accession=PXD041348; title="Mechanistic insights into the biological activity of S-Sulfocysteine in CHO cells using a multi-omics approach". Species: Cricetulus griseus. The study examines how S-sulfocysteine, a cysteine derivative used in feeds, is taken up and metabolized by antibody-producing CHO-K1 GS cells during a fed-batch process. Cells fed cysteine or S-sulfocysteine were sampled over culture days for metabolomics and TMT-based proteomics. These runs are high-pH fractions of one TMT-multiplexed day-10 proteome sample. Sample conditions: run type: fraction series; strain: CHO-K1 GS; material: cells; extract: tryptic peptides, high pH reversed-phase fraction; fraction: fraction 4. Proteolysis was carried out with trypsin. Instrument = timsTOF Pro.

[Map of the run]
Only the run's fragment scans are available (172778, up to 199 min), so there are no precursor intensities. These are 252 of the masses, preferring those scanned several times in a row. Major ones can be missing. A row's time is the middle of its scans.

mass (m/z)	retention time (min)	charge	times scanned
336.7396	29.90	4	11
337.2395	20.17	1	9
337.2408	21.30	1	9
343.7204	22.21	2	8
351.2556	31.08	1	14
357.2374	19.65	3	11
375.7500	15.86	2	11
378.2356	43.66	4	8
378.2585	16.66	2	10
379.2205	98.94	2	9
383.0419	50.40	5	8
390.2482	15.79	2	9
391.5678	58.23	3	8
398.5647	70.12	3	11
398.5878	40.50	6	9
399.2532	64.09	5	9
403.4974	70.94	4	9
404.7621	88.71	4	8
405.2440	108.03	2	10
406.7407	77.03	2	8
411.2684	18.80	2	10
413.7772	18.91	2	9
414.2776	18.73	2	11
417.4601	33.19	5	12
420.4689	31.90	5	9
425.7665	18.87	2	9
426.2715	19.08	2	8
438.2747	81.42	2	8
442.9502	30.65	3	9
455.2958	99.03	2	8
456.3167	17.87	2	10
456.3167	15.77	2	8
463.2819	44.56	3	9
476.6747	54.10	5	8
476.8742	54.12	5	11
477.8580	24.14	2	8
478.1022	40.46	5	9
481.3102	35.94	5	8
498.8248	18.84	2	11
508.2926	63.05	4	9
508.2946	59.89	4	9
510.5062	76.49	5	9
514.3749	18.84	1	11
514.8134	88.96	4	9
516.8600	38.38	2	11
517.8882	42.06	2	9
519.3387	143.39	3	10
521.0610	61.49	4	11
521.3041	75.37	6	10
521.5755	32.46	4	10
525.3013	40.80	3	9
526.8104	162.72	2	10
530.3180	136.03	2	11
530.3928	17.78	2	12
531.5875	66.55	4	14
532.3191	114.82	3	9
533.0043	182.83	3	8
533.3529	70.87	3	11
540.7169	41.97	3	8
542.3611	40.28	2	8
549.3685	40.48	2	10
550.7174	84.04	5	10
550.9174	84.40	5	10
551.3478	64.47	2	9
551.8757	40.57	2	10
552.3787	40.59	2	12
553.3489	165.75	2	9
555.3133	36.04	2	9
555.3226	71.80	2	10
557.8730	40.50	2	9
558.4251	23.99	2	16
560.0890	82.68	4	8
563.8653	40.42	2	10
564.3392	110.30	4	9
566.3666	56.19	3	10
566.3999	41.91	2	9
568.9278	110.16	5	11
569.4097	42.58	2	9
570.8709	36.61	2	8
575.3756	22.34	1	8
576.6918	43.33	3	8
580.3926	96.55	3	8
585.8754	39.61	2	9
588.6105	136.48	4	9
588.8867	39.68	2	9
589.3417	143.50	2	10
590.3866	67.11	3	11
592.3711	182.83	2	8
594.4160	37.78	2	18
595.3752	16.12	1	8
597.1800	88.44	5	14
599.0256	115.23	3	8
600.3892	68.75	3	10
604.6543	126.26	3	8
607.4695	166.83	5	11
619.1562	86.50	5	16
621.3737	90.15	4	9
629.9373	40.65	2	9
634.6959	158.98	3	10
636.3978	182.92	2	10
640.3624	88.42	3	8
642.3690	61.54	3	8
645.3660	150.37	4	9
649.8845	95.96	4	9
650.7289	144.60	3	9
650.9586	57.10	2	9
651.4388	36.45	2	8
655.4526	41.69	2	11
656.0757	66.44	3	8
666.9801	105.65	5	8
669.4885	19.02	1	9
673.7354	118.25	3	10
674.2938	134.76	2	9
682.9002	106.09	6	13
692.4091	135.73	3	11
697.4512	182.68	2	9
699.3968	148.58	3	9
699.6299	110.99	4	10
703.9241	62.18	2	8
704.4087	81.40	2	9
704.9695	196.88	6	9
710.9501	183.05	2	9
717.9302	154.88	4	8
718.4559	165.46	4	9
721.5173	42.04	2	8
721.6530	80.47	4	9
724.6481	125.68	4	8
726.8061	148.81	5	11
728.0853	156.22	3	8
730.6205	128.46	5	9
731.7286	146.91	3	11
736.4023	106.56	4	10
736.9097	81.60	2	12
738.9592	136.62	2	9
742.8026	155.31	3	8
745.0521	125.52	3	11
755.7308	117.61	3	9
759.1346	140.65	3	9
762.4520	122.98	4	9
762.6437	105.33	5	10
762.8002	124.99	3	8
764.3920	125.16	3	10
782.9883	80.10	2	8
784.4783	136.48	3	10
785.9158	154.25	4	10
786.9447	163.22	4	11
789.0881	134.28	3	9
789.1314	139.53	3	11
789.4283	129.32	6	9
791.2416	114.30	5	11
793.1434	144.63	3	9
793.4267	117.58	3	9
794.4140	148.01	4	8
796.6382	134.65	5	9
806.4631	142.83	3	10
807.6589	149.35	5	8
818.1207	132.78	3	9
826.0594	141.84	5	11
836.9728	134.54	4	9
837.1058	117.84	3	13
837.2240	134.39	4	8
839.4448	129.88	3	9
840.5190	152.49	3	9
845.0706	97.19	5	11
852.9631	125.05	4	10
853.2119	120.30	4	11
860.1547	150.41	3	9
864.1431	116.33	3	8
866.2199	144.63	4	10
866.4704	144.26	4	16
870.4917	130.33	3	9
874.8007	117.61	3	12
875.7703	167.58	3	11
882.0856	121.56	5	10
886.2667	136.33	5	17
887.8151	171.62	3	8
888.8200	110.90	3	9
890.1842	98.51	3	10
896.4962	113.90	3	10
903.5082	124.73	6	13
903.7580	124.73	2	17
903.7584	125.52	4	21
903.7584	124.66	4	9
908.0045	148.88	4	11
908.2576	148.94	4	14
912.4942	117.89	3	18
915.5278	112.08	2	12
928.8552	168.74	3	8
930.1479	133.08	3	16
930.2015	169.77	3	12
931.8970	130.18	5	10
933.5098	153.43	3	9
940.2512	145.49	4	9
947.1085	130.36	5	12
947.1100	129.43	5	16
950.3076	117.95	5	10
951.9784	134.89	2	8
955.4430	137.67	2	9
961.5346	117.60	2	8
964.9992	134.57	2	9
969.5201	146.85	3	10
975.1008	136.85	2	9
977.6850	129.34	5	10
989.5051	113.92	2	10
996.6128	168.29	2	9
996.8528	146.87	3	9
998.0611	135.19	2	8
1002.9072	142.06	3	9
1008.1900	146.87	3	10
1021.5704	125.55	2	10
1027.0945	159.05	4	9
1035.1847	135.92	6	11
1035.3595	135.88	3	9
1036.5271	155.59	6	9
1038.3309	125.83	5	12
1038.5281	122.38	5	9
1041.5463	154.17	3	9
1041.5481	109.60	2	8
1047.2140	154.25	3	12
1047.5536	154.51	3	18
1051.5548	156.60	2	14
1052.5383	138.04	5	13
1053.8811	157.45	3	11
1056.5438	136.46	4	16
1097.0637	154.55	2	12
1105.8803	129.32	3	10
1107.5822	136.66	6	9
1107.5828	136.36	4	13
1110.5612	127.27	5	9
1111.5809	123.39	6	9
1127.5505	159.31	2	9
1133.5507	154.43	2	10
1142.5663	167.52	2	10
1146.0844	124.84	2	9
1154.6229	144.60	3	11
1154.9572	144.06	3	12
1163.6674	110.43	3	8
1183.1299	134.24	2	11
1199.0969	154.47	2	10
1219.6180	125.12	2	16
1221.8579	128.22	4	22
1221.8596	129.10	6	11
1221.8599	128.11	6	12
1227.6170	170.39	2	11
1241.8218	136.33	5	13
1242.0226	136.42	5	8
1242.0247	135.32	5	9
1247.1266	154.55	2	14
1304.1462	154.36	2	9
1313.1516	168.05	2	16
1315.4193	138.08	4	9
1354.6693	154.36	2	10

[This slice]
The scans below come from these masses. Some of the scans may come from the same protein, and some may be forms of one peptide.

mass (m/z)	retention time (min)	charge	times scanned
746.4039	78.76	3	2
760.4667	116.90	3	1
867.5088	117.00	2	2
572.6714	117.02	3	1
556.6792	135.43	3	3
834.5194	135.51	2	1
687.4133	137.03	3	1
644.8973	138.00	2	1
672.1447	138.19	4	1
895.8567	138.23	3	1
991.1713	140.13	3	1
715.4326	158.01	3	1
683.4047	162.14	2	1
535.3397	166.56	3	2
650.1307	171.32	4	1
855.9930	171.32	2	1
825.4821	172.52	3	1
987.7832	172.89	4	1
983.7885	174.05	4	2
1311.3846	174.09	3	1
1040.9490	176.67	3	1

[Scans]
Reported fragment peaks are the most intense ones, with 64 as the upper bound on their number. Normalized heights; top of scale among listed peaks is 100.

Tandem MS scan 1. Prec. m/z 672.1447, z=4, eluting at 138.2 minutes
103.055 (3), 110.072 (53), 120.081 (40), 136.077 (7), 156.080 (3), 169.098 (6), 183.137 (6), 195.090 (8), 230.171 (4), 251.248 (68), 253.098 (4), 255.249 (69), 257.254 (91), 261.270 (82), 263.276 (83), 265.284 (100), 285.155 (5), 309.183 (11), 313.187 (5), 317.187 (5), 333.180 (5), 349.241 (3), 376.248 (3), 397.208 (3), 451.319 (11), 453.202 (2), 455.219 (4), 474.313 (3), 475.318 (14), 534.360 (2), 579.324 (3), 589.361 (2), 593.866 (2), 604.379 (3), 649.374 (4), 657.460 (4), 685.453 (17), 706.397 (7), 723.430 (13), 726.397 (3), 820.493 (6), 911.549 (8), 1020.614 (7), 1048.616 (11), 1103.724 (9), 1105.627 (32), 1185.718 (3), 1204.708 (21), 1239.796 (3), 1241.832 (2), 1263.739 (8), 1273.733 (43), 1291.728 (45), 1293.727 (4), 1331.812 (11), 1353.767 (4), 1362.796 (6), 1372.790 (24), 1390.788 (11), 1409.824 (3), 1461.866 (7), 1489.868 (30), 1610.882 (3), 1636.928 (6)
Top candidate: (tmtpro)-AVPLPEHGVSVVFVNLGNTK(tmtpro) - firm
Explained peaks: 110.07 = imm(H) | 120.08 = imm(F) | 285.16 = int(NLG) | 376.25 = b(1) | 451.32 = y(1) | 475.32 = b(2) | 534.36 = y(2)-H2O | 649.37 = y(3)-NH3 | 657.46 = a(4) | 685.45 = b(4) | 706.40 = y(4)-NH3 | 723.43 = y(4) | 911.55 = b(6) | 1020.61 = a(7) | 1048.62 = b(7) | 1105.63 = b(8) | 1204.71 = b(9) | 1263.74 = a(10) | 1291.73 = b(10) | 1362.80 = a(11) | 1372.79 = b(11)-H2O | 1390.79 = b(11) | 1461.87 = a(12) | 1489.87 = b(12) | 1636.93 = b(13)

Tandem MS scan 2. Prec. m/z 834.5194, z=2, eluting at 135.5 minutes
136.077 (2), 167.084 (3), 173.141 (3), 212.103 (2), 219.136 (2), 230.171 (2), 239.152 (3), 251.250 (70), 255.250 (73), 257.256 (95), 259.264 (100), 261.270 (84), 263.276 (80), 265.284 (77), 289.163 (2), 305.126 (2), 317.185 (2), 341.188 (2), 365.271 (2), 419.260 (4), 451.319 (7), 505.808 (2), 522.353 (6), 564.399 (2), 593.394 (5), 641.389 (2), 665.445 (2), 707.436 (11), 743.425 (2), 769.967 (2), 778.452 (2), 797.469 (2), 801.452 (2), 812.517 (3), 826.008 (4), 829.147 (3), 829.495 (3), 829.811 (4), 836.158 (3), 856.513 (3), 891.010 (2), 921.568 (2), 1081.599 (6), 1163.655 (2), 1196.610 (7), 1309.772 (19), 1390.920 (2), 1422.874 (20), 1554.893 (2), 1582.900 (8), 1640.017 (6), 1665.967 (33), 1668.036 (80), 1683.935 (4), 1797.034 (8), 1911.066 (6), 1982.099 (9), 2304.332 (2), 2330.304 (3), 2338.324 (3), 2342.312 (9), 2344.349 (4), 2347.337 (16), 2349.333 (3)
Top candidate: (tmtpro)-NPNLLFTLK(tmtpro) - good
Explained peaks: 419.26 = b(1) | 451.32 = y(1) | 564.40 = y(2) | 665.45 = y(3) | 743.43 = b(4) | 812.52 = y(4) | 826.01 = parent-NH3++ | 856.51 = b(5)
Another precursor seems to contribute: (tmtpro)-K(tmtpro)C(cam)LGELIC(cam)TLNAAK(tmtpro) (3+), giving 522.35 = y(2) | 707.44 = y(4) | 1309.77 = b(6) | 1683.94 = b(9) | 1982.10 = b(12)

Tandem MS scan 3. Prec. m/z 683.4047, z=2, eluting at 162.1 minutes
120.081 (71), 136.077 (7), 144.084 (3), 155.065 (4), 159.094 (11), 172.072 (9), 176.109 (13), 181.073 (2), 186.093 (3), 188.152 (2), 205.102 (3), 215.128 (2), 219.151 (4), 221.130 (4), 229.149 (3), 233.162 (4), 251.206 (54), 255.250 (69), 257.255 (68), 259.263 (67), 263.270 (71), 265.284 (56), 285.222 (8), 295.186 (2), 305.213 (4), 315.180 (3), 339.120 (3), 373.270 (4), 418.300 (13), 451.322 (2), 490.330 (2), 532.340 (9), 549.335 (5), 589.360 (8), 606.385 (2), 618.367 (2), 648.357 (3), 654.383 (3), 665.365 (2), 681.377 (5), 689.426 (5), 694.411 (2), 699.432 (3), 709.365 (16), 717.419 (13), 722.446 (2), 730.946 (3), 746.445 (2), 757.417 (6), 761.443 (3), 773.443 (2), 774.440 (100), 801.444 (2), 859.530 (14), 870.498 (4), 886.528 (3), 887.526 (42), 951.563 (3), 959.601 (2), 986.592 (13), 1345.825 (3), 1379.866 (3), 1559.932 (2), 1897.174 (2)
Top candidate: (tmtpro)-LNGQGLVFTL - firm
Explained peaks: 120.08 = imm(F) | 305.21 = whole tag | 418.30 = b(1) | 532.34 = b(2) | 589.36 = b(3) | 689.43 = a(4) | 717.42 = b(4) | 746.45 = a(5) | 757.42 = b(5)-NH3 | 774.44 = b(5) | 859.53 = a(6) | 870.50 = b(6)-NH3 | 887.53 = b(6) | 986.59 = b(7)

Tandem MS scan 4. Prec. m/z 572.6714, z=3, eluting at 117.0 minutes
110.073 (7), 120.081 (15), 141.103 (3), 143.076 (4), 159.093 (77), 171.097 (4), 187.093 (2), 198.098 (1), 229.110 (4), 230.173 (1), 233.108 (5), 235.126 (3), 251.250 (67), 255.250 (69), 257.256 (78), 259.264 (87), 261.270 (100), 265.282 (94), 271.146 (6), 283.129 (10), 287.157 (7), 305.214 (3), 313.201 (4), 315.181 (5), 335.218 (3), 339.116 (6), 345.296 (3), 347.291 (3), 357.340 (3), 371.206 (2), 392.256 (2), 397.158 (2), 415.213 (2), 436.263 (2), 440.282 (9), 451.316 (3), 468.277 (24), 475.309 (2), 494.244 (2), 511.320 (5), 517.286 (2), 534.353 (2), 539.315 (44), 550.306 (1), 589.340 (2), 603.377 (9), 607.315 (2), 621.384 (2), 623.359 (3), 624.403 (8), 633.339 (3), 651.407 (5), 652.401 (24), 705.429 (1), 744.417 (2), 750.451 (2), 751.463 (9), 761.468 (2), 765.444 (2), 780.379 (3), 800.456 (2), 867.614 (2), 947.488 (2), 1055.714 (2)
Top candidate: (tmtpro)-YALVWGTST(-h2o)K(tmtpro) - fair; or (tmtpro)-YALVWGTS(-h2o)TK(tmtpro) - speculative
Same sequence; the site is what is uncertain.
Explained peaks (top candidate): 159.09 = imm(W) | 305.21 = whole tag | 440.28 = a(1) | 451.32 = y(1) | 468.28 = b(1) | 511.32 = a(2) | 534.35 = y(2) | 539.32 = b(2) | 589.34 = y(8)++ | 603.38 = y(3)-H2O | 621.38 = y(3) | 624.40 = a(3) | 652.40 = b(3) | 751.46 = b(4)

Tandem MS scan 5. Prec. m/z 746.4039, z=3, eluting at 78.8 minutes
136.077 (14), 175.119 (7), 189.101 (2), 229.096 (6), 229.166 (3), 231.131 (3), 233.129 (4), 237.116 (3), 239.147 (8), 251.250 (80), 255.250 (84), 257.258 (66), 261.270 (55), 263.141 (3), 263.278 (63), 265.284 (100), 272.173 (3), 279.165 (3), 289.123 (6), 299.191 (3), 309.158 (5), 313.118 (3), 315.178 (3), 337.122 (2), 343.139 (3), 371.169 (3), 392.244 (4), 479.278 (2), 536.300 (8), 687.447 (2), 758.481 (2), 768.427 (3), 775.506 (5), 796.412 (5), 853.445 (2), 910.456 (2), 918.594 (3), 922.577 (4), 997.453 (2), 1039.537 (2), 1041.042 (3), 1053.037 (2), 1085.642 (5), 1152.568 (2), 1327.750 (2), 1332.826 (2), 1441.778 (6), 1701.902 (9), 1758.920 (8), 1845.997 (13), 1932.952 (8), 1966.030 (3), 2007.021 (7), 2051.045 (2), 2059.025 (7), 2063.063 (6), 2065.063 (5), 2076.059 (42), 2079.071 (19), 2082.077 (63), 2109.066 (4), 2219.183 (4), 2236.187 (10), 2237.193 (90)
Top candidate: (tmtpro)-SSGPYGGGGQYFAK(tmtpro)PR - good
Explained peaks: 136.08 = imm(Y) | 175.12 = y(1) | 272.17 = y(2) | 392.24 = b(1) | 479.28 = b(2) | 536.30 = b(3) | 687.45 = y(3)-NH3 | 758.48 = y(4)-NH3 | 775.51 = y(4) | 796.41 = b(5) | 853.45 = b(6) | 910.46 = b(7) | 922.58 = y(5) | 1085.64 = y(6) | 1152.57 = b(10) | 1327.75 = y(9) | 1441.78 = y(11) | 1701.90 = y(13) | 1758.92 = y(14) | 1966.03 = b(14) | 2063.06 = b(15) | 2237.19 = parent

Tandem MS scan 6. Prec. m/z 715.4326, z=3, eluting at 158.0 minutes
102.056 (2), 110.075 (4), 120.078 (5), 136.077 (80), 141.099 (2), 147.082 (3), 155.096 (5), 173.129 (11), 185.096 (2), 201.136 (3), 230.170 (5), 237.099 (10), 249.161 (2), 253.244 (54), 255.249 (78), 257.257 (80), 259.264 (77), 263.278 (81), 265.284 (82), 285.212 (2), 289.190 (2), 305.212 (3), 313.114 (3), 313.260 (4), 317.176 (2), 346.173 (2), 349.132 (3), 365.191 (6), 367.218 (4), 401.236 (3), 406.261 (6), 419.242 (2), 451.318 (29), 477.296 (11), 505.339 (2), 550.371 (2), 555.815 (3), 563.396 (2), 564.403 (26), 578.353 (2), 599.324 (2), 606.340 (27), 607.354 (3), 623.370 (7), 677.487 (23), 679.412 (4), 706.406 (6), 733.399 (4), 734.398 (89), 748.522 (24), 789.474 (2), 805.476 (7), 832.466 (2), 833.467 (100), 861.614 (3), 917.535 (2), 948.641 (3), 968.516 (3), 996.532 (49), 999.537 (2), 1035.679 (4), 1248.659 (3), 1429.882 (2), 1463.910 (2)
Top candidate: (tmtpro)-TAEQVYISSLALLK(tmtpro) - firm
Explained peaks: 102.06 = imm(E) | 136.08 = imm(Y) | 305.21 = whole tag | 401.24 = int(ISSL) | 406.26 = b(1) | 451.32 = y(1) | 477.30 = b(2) | 564.40 = y(2) | 578.35 = a(3) | 606.34 = b(3) | 677.49 = y(3) | 706.41 = a(4) | 734.40 = b(4) | 748.52 = y(4) | 805.48 = a(5) | 833.47 = b(5) | 861.61 = y(5) | 948.64 = y(6) | 996.53 = b(6) | 1035.68 = y(7)

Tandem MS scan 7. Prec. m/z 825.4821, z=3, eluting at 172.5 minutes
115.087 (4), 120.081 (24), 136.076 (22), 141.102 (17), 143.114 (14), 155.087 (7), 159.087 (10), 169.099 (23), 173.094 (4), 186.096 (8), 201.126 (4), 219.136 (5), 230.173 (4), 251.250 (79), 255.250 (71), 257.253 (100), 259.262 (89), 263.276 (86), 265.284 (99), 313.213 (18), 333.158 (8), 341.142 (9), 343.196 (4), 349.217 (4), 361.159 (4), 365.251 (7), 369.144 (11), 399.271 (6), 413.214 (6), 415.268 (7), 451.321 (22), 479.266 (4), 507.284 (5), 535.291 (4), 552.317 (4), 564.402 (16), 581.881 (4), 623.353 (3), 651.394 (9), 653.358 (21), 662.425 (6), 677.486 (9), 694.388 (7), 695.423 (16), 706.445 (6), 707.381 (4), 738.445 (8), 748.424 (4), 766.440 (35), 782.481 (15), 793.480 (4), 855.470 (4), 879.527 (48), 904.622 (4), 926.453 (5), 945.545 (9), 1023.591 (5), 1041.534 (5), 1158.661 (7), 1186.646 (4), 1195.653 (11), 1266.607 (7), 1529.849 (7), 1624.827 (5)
Top candidate: (tmtpro)-SFNLIPAVGLNVYSMLK(tmtpro) - firm
Explained peaks: 120.08 = imm(F) | 136.08 = imm(Y) | 451.32 = y(1) | 552.32 = int(PAVGLN) | 564.40 = y(2) | 653.36 = b(3) | 738.45 = a(4) | 748.42 = b(4)-H2O | 766.44 = b(4) | 782.48 = y(4) | 879.53 = b(5) | 945.55 = y(5) | 1158.66 = y(7)

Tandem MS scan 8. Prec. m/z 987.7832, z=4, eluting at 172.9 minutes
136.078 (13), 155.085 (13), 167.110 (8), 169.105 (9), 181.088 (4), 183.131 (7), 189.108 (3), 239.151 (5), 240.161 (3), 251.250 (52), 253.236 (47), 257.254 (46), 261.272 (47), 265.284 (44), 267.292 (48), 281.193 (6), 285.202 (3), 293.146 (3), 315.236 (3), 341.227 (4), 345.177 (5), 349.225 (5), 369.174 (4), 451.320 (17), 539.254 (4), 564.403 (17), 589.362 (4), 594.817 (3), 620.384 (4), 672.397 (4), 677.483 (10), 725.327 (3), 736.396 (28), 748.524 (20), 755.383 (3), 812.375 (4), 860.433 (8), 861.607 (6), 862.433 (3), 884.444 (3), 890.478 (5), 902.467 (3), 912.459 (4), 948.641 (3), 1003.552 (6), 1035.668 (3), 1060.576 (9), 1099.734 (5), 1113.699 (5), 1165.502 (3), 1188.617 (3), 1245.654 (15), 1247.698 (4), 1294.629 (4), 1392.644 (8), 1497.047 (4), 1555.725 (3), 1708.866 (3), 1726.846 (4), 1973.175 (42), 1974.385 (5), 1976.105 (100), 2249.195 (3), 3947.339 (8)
Relative to scan 6, the neutral mass is about 1803.83 Da heavier. The peaks in common include scan 6's y(1), y(2), y(3), y(4), y(5), y(6) and y(7).
Top candidate: (tmtpro)-LGGGM(ox)PGLGQGPPTDAPAVDTAEQVYISSLALLK(tmtpro) - good
Explained peaks: 136.08 = imm(Y) | 451.32 = y(1) | 564.40 = y(2) | 589.36 = b(4) | 672.40 = b(5)-CH4SO | 677.48 = y(3) | 736.40 = b(5) | 748.52 = y(4) | 861.61 = y(5) | 890.48 = b(7) | 948.64 = y(6) | 1003.55 = b(8) | 1035.67 = y(7) | 1060.58 = b(9) | 1245.65 = b(11) | 1708.87 = b(16)-H2O

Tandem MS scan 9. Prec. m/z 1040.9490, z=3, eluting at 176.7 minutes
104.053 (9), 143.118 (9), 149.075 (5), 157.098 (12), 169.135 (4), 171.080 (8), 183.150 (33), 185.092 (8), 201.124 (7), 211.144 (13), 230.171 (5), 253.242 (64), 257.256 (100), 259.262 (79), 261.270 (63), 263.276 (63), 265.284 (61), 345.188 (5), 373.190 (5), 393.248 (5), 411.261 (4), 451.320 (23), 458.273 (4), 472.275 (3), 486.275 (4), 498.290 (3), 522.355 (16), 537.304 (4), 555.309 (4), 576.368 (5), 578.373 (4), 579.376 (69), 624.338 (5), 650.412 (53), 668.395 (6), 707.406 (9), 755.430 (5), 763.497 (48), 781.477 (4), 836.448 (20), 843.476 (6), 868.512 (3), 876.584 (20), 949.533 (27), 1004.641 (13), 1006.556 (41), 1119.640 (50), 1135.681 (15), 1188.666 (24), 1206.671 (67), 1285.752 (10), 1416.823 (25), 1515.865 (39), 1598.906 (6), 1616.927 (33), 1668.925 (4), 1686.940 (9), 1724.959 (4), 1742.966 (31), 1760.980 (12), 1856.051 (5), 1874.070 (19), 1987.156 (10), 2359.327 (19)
Top candidate: (tmtpro)-QTTSNLGHLNK(tmtpro)PSIQALIHGLNR - tentative; or (tmtpro)-PK(tmtpro)PPAAEGGSQGK(tmtpro)PFQRSVIR selected as M+1 - speculative
The evidence is split between these peptides.
Explained peaks (top candidate): 836.45 = b(5) | 949.53 = b(6) | 1006.56 = b(7) | 1416.82 = b(21)++
Another precursor seems to contribute: (tmtpro)-GTLMELGISPIVTSGLIMQLLAGAK(tmtpro) (3+), giving 451.32 = y(1) | 576.37 = b(3) | 876.58 = y(6) | 1119.64 = b(8) | 1616.93 = b(13) | 1760.98 = b(15) | 1874.07 = b(16) | 1987.16 = b(17)

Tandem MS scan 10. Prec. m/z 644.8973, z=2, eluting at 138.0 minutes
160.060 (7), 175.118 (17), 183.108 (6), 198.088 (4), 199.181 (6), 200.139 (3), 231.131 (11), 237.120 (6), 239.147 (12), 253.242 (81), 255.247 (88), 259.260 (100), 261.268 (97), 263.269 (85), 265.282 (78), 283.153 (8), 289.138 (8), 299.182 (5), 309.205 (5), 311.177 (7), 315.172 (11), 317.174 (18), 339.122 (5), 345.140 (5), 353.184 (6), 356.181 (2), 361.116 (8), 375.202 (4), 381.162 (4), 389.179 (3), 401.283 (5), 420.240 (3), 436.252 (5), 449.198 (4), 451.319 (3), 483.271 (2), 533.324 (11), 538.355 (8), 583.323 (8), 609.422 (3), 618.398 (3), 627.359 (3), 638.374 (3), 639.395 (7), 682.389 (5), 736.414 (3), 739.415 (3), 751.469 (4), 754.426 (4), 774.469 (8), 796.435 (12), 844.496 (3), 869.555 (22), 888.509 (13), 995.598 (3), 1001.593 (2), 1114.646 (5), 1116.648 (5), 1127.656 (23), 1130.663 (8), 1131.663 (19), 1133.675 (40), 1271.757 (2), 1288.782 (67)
Top candidate: (tmtpro)-DLLQNLLR - good
Explained peaks: 175.12 = y(1) | 401.28 = y(3) | 420.24 = b(1) | 533.32 = b(2) | 774.47 = b(4) | 869.56 = y(7) | 888.51 = b(5) | 1001.59 = b(6) | 1288.78 = parent

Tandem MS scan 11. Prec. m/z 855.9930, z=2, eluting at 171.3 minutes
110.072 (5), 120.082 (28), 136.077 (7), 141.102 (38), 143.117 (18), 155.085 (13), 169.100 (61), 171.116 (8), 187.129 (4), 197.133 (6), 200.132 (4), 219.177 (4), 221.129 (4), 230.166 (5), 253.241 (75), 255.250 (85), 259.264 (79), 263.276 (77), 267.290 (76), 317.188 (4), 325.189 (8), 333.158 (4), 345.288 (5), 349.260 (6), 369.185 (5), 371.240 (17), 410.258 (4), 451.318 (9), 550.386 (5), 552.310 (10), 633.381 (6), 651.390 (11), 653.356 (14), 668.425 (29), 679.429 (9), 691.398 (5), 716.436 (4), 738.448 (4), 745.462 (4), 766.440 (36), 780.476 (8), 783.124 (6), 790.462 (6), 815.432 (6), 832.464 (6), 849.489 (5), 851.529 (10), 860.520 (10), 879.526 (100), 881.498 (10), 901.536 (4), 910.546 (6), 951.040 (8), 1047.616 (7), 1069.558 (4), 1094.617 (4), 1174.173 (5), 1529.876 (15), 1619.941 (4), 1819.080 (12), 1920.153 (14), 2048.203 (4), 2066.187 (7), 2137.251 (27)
Compared with scan 7, this peptide measures about 763.45 Da lighter. The peaks in common include scan 7's b(3), b(4) and b(5).
Top candidate: (tmtpro)-SFNLIPAVGLNVY - tentative
Explained peaks: 120.08 = imm(F) | 136.08 = imm(Y) | 325.19 = int(PAVG) | 552.31 = int(PAVGLN) | 653.36 = b(3) | 738.45 = a(4) | 766.44 = b(4) | 815.43 = y(8)-NH3 | 832.46 = y(8) | 851.53 = a(5) | 879.53 = b(5) | 1047.62 = b(7)

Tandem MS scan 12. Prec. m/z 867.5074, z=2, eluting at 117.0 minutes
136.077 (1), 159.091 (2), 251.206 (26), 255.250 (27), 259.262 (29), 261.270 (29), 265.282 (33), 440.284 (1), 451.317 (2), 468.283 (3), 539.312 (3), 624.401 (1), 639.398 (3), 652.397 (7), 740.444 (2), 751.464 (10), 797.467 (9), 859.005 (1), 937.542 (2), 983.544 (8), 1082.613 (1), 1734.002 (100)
Top candidate: (tmtpro)-YALVWGTSTK(tmtpro) - firm
Explained peaks: 136.08 = imm(Y) | 159.09 = imm(W) | 440.28 = a(1) | 451.32 = y(1) | 539.31 = b(2) | 624.40 = a(3) | 639.40 = y(3) | 652.40 = b(3) | 740.44 = y(4) | 751.46 = b(4) | 797.47 = y(5) | 937.54 = b(5) | 983.54 = y(6) | 1082.61 = y(7) | 1734.00 = parent

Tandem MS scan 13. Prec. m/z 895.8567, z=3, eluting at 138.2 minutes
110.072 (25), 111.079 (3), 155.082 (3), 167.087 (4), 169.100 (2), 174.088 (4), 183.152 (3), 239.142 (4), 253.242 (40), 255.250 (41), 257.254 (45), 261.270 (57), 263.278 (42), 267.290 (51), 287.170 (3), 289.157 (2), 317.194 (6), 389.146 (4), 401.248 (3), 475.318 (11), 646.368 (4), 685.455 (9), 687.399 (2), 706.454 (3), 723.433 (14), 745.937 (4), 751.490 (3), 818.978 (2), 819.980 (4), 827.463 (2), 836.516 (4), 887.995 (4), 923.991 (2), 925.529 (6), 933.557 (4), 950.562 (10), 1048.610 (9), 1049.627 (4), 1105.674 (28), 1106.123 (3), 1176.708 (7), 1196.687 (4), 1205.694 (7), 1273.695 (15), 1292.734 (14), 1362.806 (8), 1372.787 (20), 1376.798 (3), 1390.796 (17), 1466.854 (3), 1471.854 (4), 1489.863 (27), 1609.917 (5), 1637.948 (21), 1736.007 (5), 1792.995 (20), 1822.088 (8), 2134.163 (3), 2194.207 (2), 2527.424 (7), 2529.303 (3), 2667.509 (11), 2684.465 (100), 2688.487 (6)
The same neutral mass as scan 1, at another charge and at about the same time. Shared peaks include that scan's b(2), b(4), b(7), b(11), b(12) and y(4).
Top candidate: (tmtpro)-AVPLPEHGVSVVFVNLGNTK(tmtpro) - firm
Explained peaks: 110.07 = imm(H) | 475.32 = b(2) | 646.37 = b(10)++ | 685.46 = b(4) | 723.43 = y(4) | 818.98 = b(13)++ | 836.52 = y(5) | 888.00 = y(14)++ | 925.53 = b(15)++ | 950.56 = y(6) | 1048.61 = b(7) | 1049.63 = y(7) | 1106.12 = y(18)++ | 1196.69 = y(8) | 1362.81 = a(11) | 1372.79 = b(11)-H2O | 1376.80 = y(10)-H2O | 1390.80 = b(11) | 1471.85 = b(12)-H2O | 1489.86 = b(12) | 1637.95 = y(13) | 1736.01 = b(14) | 2134.16 = b(18) | 2194.21 = y(18)-NH3

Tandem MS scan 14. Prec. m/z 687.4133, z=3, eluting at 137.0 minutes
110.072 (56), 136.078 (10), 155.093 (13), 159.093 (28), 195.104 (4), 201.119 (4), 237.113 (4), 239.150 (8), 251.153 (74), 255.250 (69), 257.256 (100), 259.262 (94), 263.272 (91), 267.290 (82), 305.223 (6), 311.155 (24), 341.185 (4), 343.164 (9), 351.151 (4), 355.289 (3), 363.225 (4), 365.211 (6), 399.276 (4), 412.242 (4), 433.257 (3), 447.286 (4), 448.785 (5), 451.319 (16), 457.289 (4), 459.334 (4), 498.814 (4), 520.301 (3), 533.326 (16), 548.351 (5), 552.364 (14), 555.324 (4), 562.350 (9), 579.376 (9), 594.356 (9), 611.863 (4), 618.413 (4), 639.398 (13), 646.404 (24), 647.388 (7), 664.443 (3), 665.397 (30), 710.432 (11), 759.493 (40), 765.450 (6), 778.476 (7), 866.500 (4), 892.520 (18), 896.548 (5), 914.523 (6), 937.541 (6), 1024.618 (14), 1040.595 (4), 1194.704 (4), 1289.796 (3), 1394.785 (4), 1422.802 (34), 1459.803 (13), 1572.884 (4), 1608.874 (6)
Top candidate: (tmtpro)-LDILHQVATWQK(tmtpro) - firm
Explained peaks: 110.07 = imm(H) | 159.09 = imm(W) | 448.79 = b(5)++ | 451.32 = y(1) | 533.33 = b(2) | 562.35 = b(7)++ | 579.38 = y(2) | 618.41 = a(3) | 646.40 = b(3) | 759.49 = b(4) | 765.45 = y(3) | 866.50 = y(4) | 896.55 = b(5) | 937.54 = y(5) | 1024.62 = b(6) | 1194.70 = b(8)
Another precursor seems to contribute: (tmtpro)-AAFALGGLGSGFASTK(tmtpro) (3+), giving 447.29 = b(2) | 552.36 = y(2) | 594.36 = b(3) | 639.40 = y(3) | 665.40 = b(4) | 710.43 = y(4) | 778.48 = b(5) | 892.52 = b(7) | 914.52 = y(6)

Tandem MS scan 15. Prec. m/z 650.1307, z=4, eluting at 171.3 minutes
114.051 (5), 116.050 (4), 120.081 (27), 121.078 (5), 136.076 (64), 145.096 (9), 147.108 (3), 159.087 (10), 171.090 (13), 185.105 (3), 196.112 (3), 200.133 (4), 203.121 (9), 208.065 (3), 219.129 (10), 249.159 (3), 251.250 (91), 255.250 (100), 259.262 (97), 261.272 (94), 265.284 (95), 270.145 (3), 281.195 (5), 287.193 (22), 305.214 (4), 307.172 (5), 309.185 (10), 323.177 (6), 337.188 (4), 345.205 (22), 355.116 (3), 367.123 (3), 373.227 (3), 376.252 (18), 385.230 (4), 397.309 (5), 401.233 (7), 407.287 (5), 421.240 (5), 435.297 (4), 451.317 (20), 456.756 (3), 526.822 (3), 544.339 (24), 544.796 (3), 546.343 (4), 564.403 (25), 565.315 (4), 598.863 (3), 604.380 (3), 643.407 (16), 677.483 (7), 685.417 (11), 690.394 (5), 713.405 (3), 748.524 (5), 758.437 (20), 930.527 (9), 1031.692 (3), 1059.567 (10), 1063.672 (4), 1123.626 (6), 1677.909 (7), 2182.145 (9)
Against scan 6, this peptide measures about 453.22 Da heavier. Recurring here: scan 6's y(1), y(2), y(3) and y(4). Moved by the same mass: scan 6's b(2) to 930.53 (b(7) here), b(3) to 1059.57 (b(8) here).
Top candidate: (tmtpro)-APAVDTAEQVYISSLALLK(tmtpro) - firm
Explained peaks: 136.08 = imm(Y) | 305.21 = whole tag | 376.25 = b(1) | 451.32 = y(1) | 544.34 = b(3) | 564.40 = y(2) | 643.41 = b(4) | 677.48 = y(3) | 748.52 = y(4) | 758.44 = b(5) | 930.53 = b(7) | 1059.57 = b(8)

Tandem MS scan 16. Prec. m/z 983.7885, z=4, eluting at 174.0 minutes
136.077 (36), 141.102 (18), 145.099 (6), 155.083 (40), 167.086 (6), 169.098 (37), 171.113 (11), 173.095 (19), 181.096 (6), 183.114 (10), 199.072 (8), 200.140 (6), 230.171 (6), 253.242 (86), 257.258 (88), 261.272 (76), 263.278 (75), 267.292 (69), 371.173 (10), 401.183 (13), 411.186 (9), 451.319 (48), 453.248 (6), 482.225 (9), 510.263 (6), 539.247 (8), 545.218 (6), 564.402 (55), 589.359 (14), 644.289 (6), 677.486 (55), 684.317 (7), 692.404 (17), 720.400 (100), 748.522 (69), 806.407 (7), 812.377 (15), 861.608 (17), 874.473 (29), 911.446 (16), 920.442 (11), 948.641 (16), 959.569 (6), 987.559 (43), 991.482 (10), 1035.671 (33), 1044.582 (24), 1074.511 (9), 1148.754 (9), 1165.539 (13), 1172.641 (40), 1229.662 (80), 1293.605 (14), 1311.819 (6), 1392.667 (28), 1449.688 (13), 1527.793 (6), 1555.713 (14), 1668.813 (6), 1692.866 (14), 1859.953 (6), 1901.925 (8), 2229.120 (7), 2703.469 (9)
Against scan 8, the neutral mass is about 15.98 Da lighter. The peaks in common include scan 8's b(4), y(1), y(2), y(3), y(4), y(5), y(6) and y(7). Moved by the same mass: that scan's b(5) to 720.40, b(8) to 987.56, b(9) to 1044.58, b(11) to 1229.66.
Top candidate: (tmtpro)-LGGGMPGLGQGPPTDAPAVDTAEQVYISSLALLK(tmtpro) - good
Explained peaks: 136.08 = imm(Y) | 141.10 = int(AP-CO) | 155.08 = int(PG) | 169.10 = int(AP) | 171.11 = int(GL) | 411.19 = int(PPTD) | 451.32 = y(1) | 453.25 = int(PGLGQ) | 482.23 = int(PPTDA) | 510.26 = int(PGLGQG) | 564.40 = y(2) | 589.36 = b(4) | 677.49 = y(3) | 692.40 = a(5) | 720.40 = b(5) | 748.52 = y(4) | 861.61 = y(5) | 874.47 = b(7) | 948.64 = y(6) | 959.57 = a(8) | 987.56 = b(8) | 1035.67 = y(7) | 1044.58 = b(9) | 1148.75 = y(8) | 1172.64 = b(10) | 1229.66 = b(11) | 1311.82 = y(9) | 1692.87 = b(16)-H2O | 2703.47 = y(23)

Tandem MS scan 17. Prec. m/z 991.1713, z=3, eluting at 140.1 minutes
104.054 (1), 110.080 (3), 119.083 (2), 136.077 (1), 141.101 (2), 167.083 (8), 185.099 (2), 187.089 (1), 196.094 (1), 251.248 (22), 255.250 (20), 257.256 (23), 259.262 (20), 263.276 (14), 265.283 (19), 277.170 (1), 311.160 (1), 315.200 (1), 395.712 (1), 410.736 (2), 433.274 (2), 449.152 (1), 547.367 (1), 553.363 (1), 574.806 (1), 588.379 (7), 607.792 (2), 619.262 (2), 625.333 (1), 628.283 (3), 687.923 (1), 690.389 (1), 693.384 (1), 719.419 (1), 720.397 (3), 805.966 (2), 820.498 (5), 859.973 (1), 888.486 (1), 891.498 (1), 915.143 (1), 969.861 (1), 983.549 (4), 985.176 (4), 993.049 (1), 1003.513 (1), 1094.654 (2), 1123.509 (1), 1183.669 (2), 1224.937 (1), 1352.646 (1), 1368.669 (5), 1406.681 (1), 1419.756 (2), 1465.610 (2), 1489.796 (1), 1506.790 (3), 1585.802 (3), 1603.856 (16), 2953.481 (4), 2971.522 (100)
Top candidate: (tmtpro)-QWTSMMEGLPSVATQEATMHK(tmtpro) - firm
Explained peaks: 104.05 = imm(M) | 410.74 = y(4)++ | 433.27 = b(1) | 574.81 = y(7)++ | 588.38 = y(2) | 625.33 = y(8)++ | 719.42 = y(3) | 720.40 = b(3) | 891.50 = y(5) | 985.18 = parent-H2O+++ | 1003.51 = y(6)-NH3 | 1368.67 = b(9) | 1419.76 = y(10) | 1506.79 = y(11) | 1603.86 = y(12)

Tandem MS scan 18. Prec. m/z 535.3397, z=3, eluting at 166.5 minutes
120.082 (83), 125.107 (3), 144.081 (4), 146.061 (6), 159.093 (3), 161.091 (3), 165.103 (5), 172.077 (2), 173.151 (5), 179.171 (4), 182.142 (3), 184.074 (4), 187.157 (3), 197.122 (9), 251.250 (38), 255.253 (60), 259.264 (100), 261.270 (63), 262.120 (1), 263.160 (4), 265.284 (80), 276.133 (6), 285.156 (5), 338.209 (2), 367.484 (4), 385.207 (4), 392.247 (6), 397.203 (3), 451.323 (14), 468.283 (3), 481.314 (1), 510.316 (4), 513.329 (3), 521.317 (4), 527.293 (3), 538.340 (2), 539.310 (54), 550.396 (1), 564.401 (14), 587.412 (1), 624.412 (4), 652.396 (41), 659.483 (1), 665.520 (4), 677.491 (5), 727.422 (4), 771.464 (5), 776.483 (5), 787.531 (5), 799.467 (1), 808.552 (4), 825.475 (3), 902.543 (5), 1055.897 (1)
Top candidate: (tmtpro)-SFLFQLLK(tmtpro) - firm
Explained peaks: 120.08 = imm(F) | 392.25 = b(1) | 451.32 = y(1) | 539.31 = b(2) | 564.40 = y(2) | 624.41 = a(3) | 652.40 = b(3) | 677.49 = y(3) | 787.53 = y(4)-H2O | 799.47 = b(4)

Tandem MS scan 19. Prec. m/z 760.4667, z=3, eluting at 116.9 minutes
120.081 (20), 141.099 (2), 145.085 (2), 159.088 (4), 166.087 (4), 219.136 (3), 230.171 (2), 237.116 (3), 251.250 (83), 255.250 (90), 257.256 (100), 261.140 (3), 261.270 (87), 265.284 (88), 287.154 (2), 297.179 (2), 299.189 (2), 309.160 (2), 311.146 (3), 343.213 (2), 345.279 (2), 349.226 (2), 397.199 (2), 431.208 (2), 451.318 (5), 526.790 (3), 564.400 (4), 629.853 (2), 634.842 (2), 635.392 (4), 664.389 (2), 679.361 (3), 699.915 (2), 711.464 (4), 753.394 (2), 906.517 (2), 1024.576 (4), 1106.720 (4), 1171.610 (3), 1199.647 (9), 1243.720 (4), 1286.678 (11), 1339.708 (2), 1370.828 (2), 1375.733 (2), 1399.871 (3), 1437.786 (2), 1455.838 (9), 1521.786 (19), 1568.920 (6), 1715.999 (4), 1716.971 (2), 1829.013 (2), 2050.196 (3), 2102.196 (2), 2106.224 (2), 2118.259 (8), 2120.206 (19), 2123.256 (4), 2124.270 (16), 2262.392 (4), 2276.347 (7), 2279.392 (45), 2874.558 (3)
Top candidate: (tmtpro)-QK(tmtpro)LQYEGIFIK(tmtpro) - good
Explained peaks: 120.08 = imm(F) | 451.32 = y(1) | 564.40 = y(2) | 635.39 = b(5)++ | 699.92 = b(6)++ | 711.46 = y(3) | 906.52 = b(10)-NH3++ | 1106.72 = b(4) | 1455.84 = b(7) | 1568.92 = b(8) | 1716.00 = b(9) | 2279.39 = parent

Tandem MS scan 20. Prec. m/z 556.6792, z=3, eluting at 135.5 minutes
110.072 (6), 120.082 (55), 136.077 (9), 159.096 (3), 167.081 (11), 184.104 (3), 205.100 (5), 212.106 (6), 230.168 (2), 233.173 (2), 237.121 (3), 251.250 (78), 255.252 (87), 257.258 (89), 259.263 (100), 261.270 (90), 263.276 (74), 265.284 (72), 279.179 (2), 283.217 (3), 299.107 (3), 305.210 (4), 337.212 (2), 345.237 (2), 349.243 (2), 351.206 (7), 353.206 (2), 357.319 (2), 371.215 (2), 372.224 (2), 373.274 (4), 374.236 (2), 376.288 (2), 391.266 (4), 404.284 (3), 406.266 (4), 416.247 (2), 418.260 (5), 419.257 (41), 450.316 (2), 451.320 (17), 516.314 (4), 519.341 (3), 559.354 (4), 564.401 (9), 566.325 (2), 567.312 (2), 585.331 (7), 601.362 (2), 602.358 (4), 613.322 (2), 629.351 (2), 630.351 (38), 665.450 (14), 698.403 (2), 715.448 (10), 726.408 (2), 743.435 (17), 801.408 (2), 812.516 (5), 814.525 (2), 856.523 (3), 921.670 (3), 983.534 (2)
Same neutral mass as scan 2, in a different charge state and at about the same time. The peaks in common include that scan's b(1), b(4), b(5), y(1), y(2), y(3) and y(4).
Top candidate: (tmtpro)-NPNLLFTLK(tmtpro) - firm
Explained peaks: 120.08 = imm(F) | 391.27 = a(1) | 419.26 = b(1) | 451.32 = y(1) | 516.31 = b(2) | 564.40 = y(2) | 602.36 = a(3) | 613.32 = b(3)-NH3 | 630.35 = b(3) | 665.45 = y(3) | 726.41 = b(4)-NH3 | 743.44 = b(4) | 812.52 = y(4) | 856.52 = b(5)

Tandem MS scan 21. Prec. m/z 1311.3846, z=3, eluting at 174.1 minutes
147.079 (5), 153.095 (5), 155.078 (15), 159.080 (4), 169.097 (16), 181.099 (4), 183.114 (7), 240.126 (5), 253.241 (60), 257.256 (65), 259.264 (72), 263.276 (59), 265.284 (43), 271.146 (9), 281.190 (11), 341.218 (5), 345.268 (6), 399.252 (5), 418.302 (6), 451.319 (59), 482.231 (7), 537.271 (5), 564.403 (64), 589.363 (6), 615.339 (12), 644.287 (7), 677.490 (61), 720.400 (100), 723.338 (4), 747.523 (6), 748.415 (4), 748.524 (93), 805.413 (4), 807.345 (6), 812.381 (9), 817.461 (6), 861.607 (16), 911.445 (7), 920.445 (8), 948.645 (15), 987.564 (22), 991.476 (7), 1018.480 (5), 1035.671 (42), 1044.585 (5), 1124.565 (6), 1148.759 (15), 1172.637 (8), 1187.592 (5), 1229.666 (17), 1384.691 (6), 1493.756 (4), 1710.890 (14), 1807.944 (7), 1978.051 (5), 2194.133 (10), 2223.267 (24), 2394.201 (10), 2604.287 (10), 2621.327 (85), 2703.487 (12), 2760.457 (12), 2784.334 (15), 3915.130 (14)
The same neutral mass as scan 16, in a different charge state and at about the same time. The peaks in common include that scan's y(2), y(3), y(4), y(5), y(6), y(7), y(8) and y(23).
Top candidate: (tmtpro)-LGGGMPGLGQGPPTDAPAVDTAEQVYISSLALLK(tmtpro) - firm
Explained peaks: 169.10 = int(AP) | 418.30 = b(1) | 451.32 = y(1) | 564.40 = y(2) | 589.36 = b(4) | 677.49 = y(3) | 720.40 = b(5) | 748.52 = y(4) | 817.46 = b(6) | 861.61 = y(5) | 948.65 = y(6) | 987.56 = b(8) | 1035.67 = y(7) | 1044.59 = b(9) | 1148.76 = y(8) | 1172.64 = b(10) | 1229.67 = b(11) | 1710.89 = b(16) | 1807.94 = b(17) | 1978.05 = b(19) | 2194.13 = b(21) | 2394.20 = b(23) | 2604.29 = b(25)-NH3 | 2621.33 = b(25) | 2703.49 = y(23) | 2760.46 = y(24) | 2784.33 = b(26)

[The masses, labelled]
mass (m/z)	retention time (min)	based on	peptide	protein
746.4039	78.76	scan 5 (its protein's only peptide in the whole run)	(tmtpro)-SSGPYGGGGQYFAK(tmtpro)PR	Hnrnpa1 (rests on one peptide)
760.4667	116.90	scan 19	(tmtpro)-QK(tmtpro)LQYEGIFIK(tmtpro)	Sf3a1
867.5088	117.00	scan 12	(tmtpro)-YALVWGTSTK(tmtpro)	Drg2
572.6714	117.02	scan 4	(tmtpro)-YALVWGTST(-h2o)K(tmtpro) (site uncertain)	Drg2
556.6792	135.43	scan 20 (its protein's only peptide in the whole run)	(tmtpro)-NPNLLFTLK(tmtpro)	RAN binding protein 9 (A0A8C2M4L4) (rests on one peptide)
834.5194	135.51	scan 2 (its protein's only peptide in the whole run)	(tmtpro)-NPNLLFTLK(tmtpro)	RAN binding protein 9 (A0A8C2M4L4) (rests on one peptide)
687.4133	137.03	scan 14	(tmtpro)-LDILHQVATWQK(tmtpro)	Mrpl4
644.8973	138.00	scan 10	(tmtpro)-DLLQNLLR	Cdk5
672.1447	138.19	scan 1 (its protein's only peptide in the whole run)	(tmtpro)-AVPLPEHGVSVVFVNLGNTK(tmtpro)	Mcee (rests on one peptide)
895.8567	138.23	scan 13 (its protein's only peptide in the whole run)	(tmtpro)-AVPLPEHGVSVVFVNLGNTK(tmtpro)	Mcee (rests on one peptide)
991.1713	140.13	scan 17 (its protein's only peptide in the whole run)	(tmtpro)-QWTSMMEGLPSVATQEATMHK(tmtpro)	Tnrc6b (rests on one peptide)
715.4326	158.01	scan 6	(tmtpro)-TAEQVYISSLALLK(tmtpro)	Psmd14
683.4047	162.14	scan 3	(tmtpro)-LNGQGLVFTL	Sf3a1
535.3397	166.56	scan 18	(tmtpro)-SFLFQLLK(tmtpro)	Cdk5
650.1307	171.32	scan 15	(tmtpro)-APAVDTAEQVYISSLALLK(tmtpro)	Psmd14
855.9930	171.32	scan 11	(tmtpro)-SFNLIPAVGLNVY (uncertain)	Mrpl4, if the peptide is right
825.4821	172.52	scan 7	(tmtpro)-SFNLIPAVGLNVYSMLK(tmtpro)	Mrpl4
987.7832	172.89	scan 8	(tmtpro)-LGGGM(ox)PGLGQGPPTDAPAVDTAEQVYISSLALLK(tmtpro)	Psmd14
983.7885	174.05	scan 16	(tmtpro)-LGGGMPGLGQGPPTDAPAVDTAEQVYISSLALLK(tmtpro)	Psmd14
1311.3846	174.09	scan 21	(tmtpro)-LGGGMPGLGQGPPTDAPAVDTAEQVYISSLALLK(tmtpro)	Psmd14
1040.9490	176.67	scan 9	(tmtpro)-QTTSNLGHLNK(tmtpro)PSIQALIHGLNR (uncertain)	Psmd14, if the peptide is right

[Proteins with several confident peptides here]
- Scans 3 and 19: 2 peptides of Splicing factor 3A subunit 1 (Sf3a1, G3I142). These scans cover residues 722-731 and 755-765 of its 793 residues.
- Scans 6, 8, 15, 16 and 21: 3 peptides of 26S proteasome non-ATPase regulatory subunit 14 (Psmd14, G3I179). These scans cover residues 7-40 of its 310 residues. Scan 9 may belong here too.
- Scans 7 and 14: 2 peptides of Large ribosomal subunit protein uL4m (Mrpl4, G3H6D5). These scans cover residues 93-104 and 239-255 of its 294 residues. Scan 11 may belong here too.
- Scans 10 and 18: 2 peptides of Cyclin-dependent kinase 5 (Cdk5, G3HB69). These scans cover residues 105-112 and 261-268 of its 292 residues.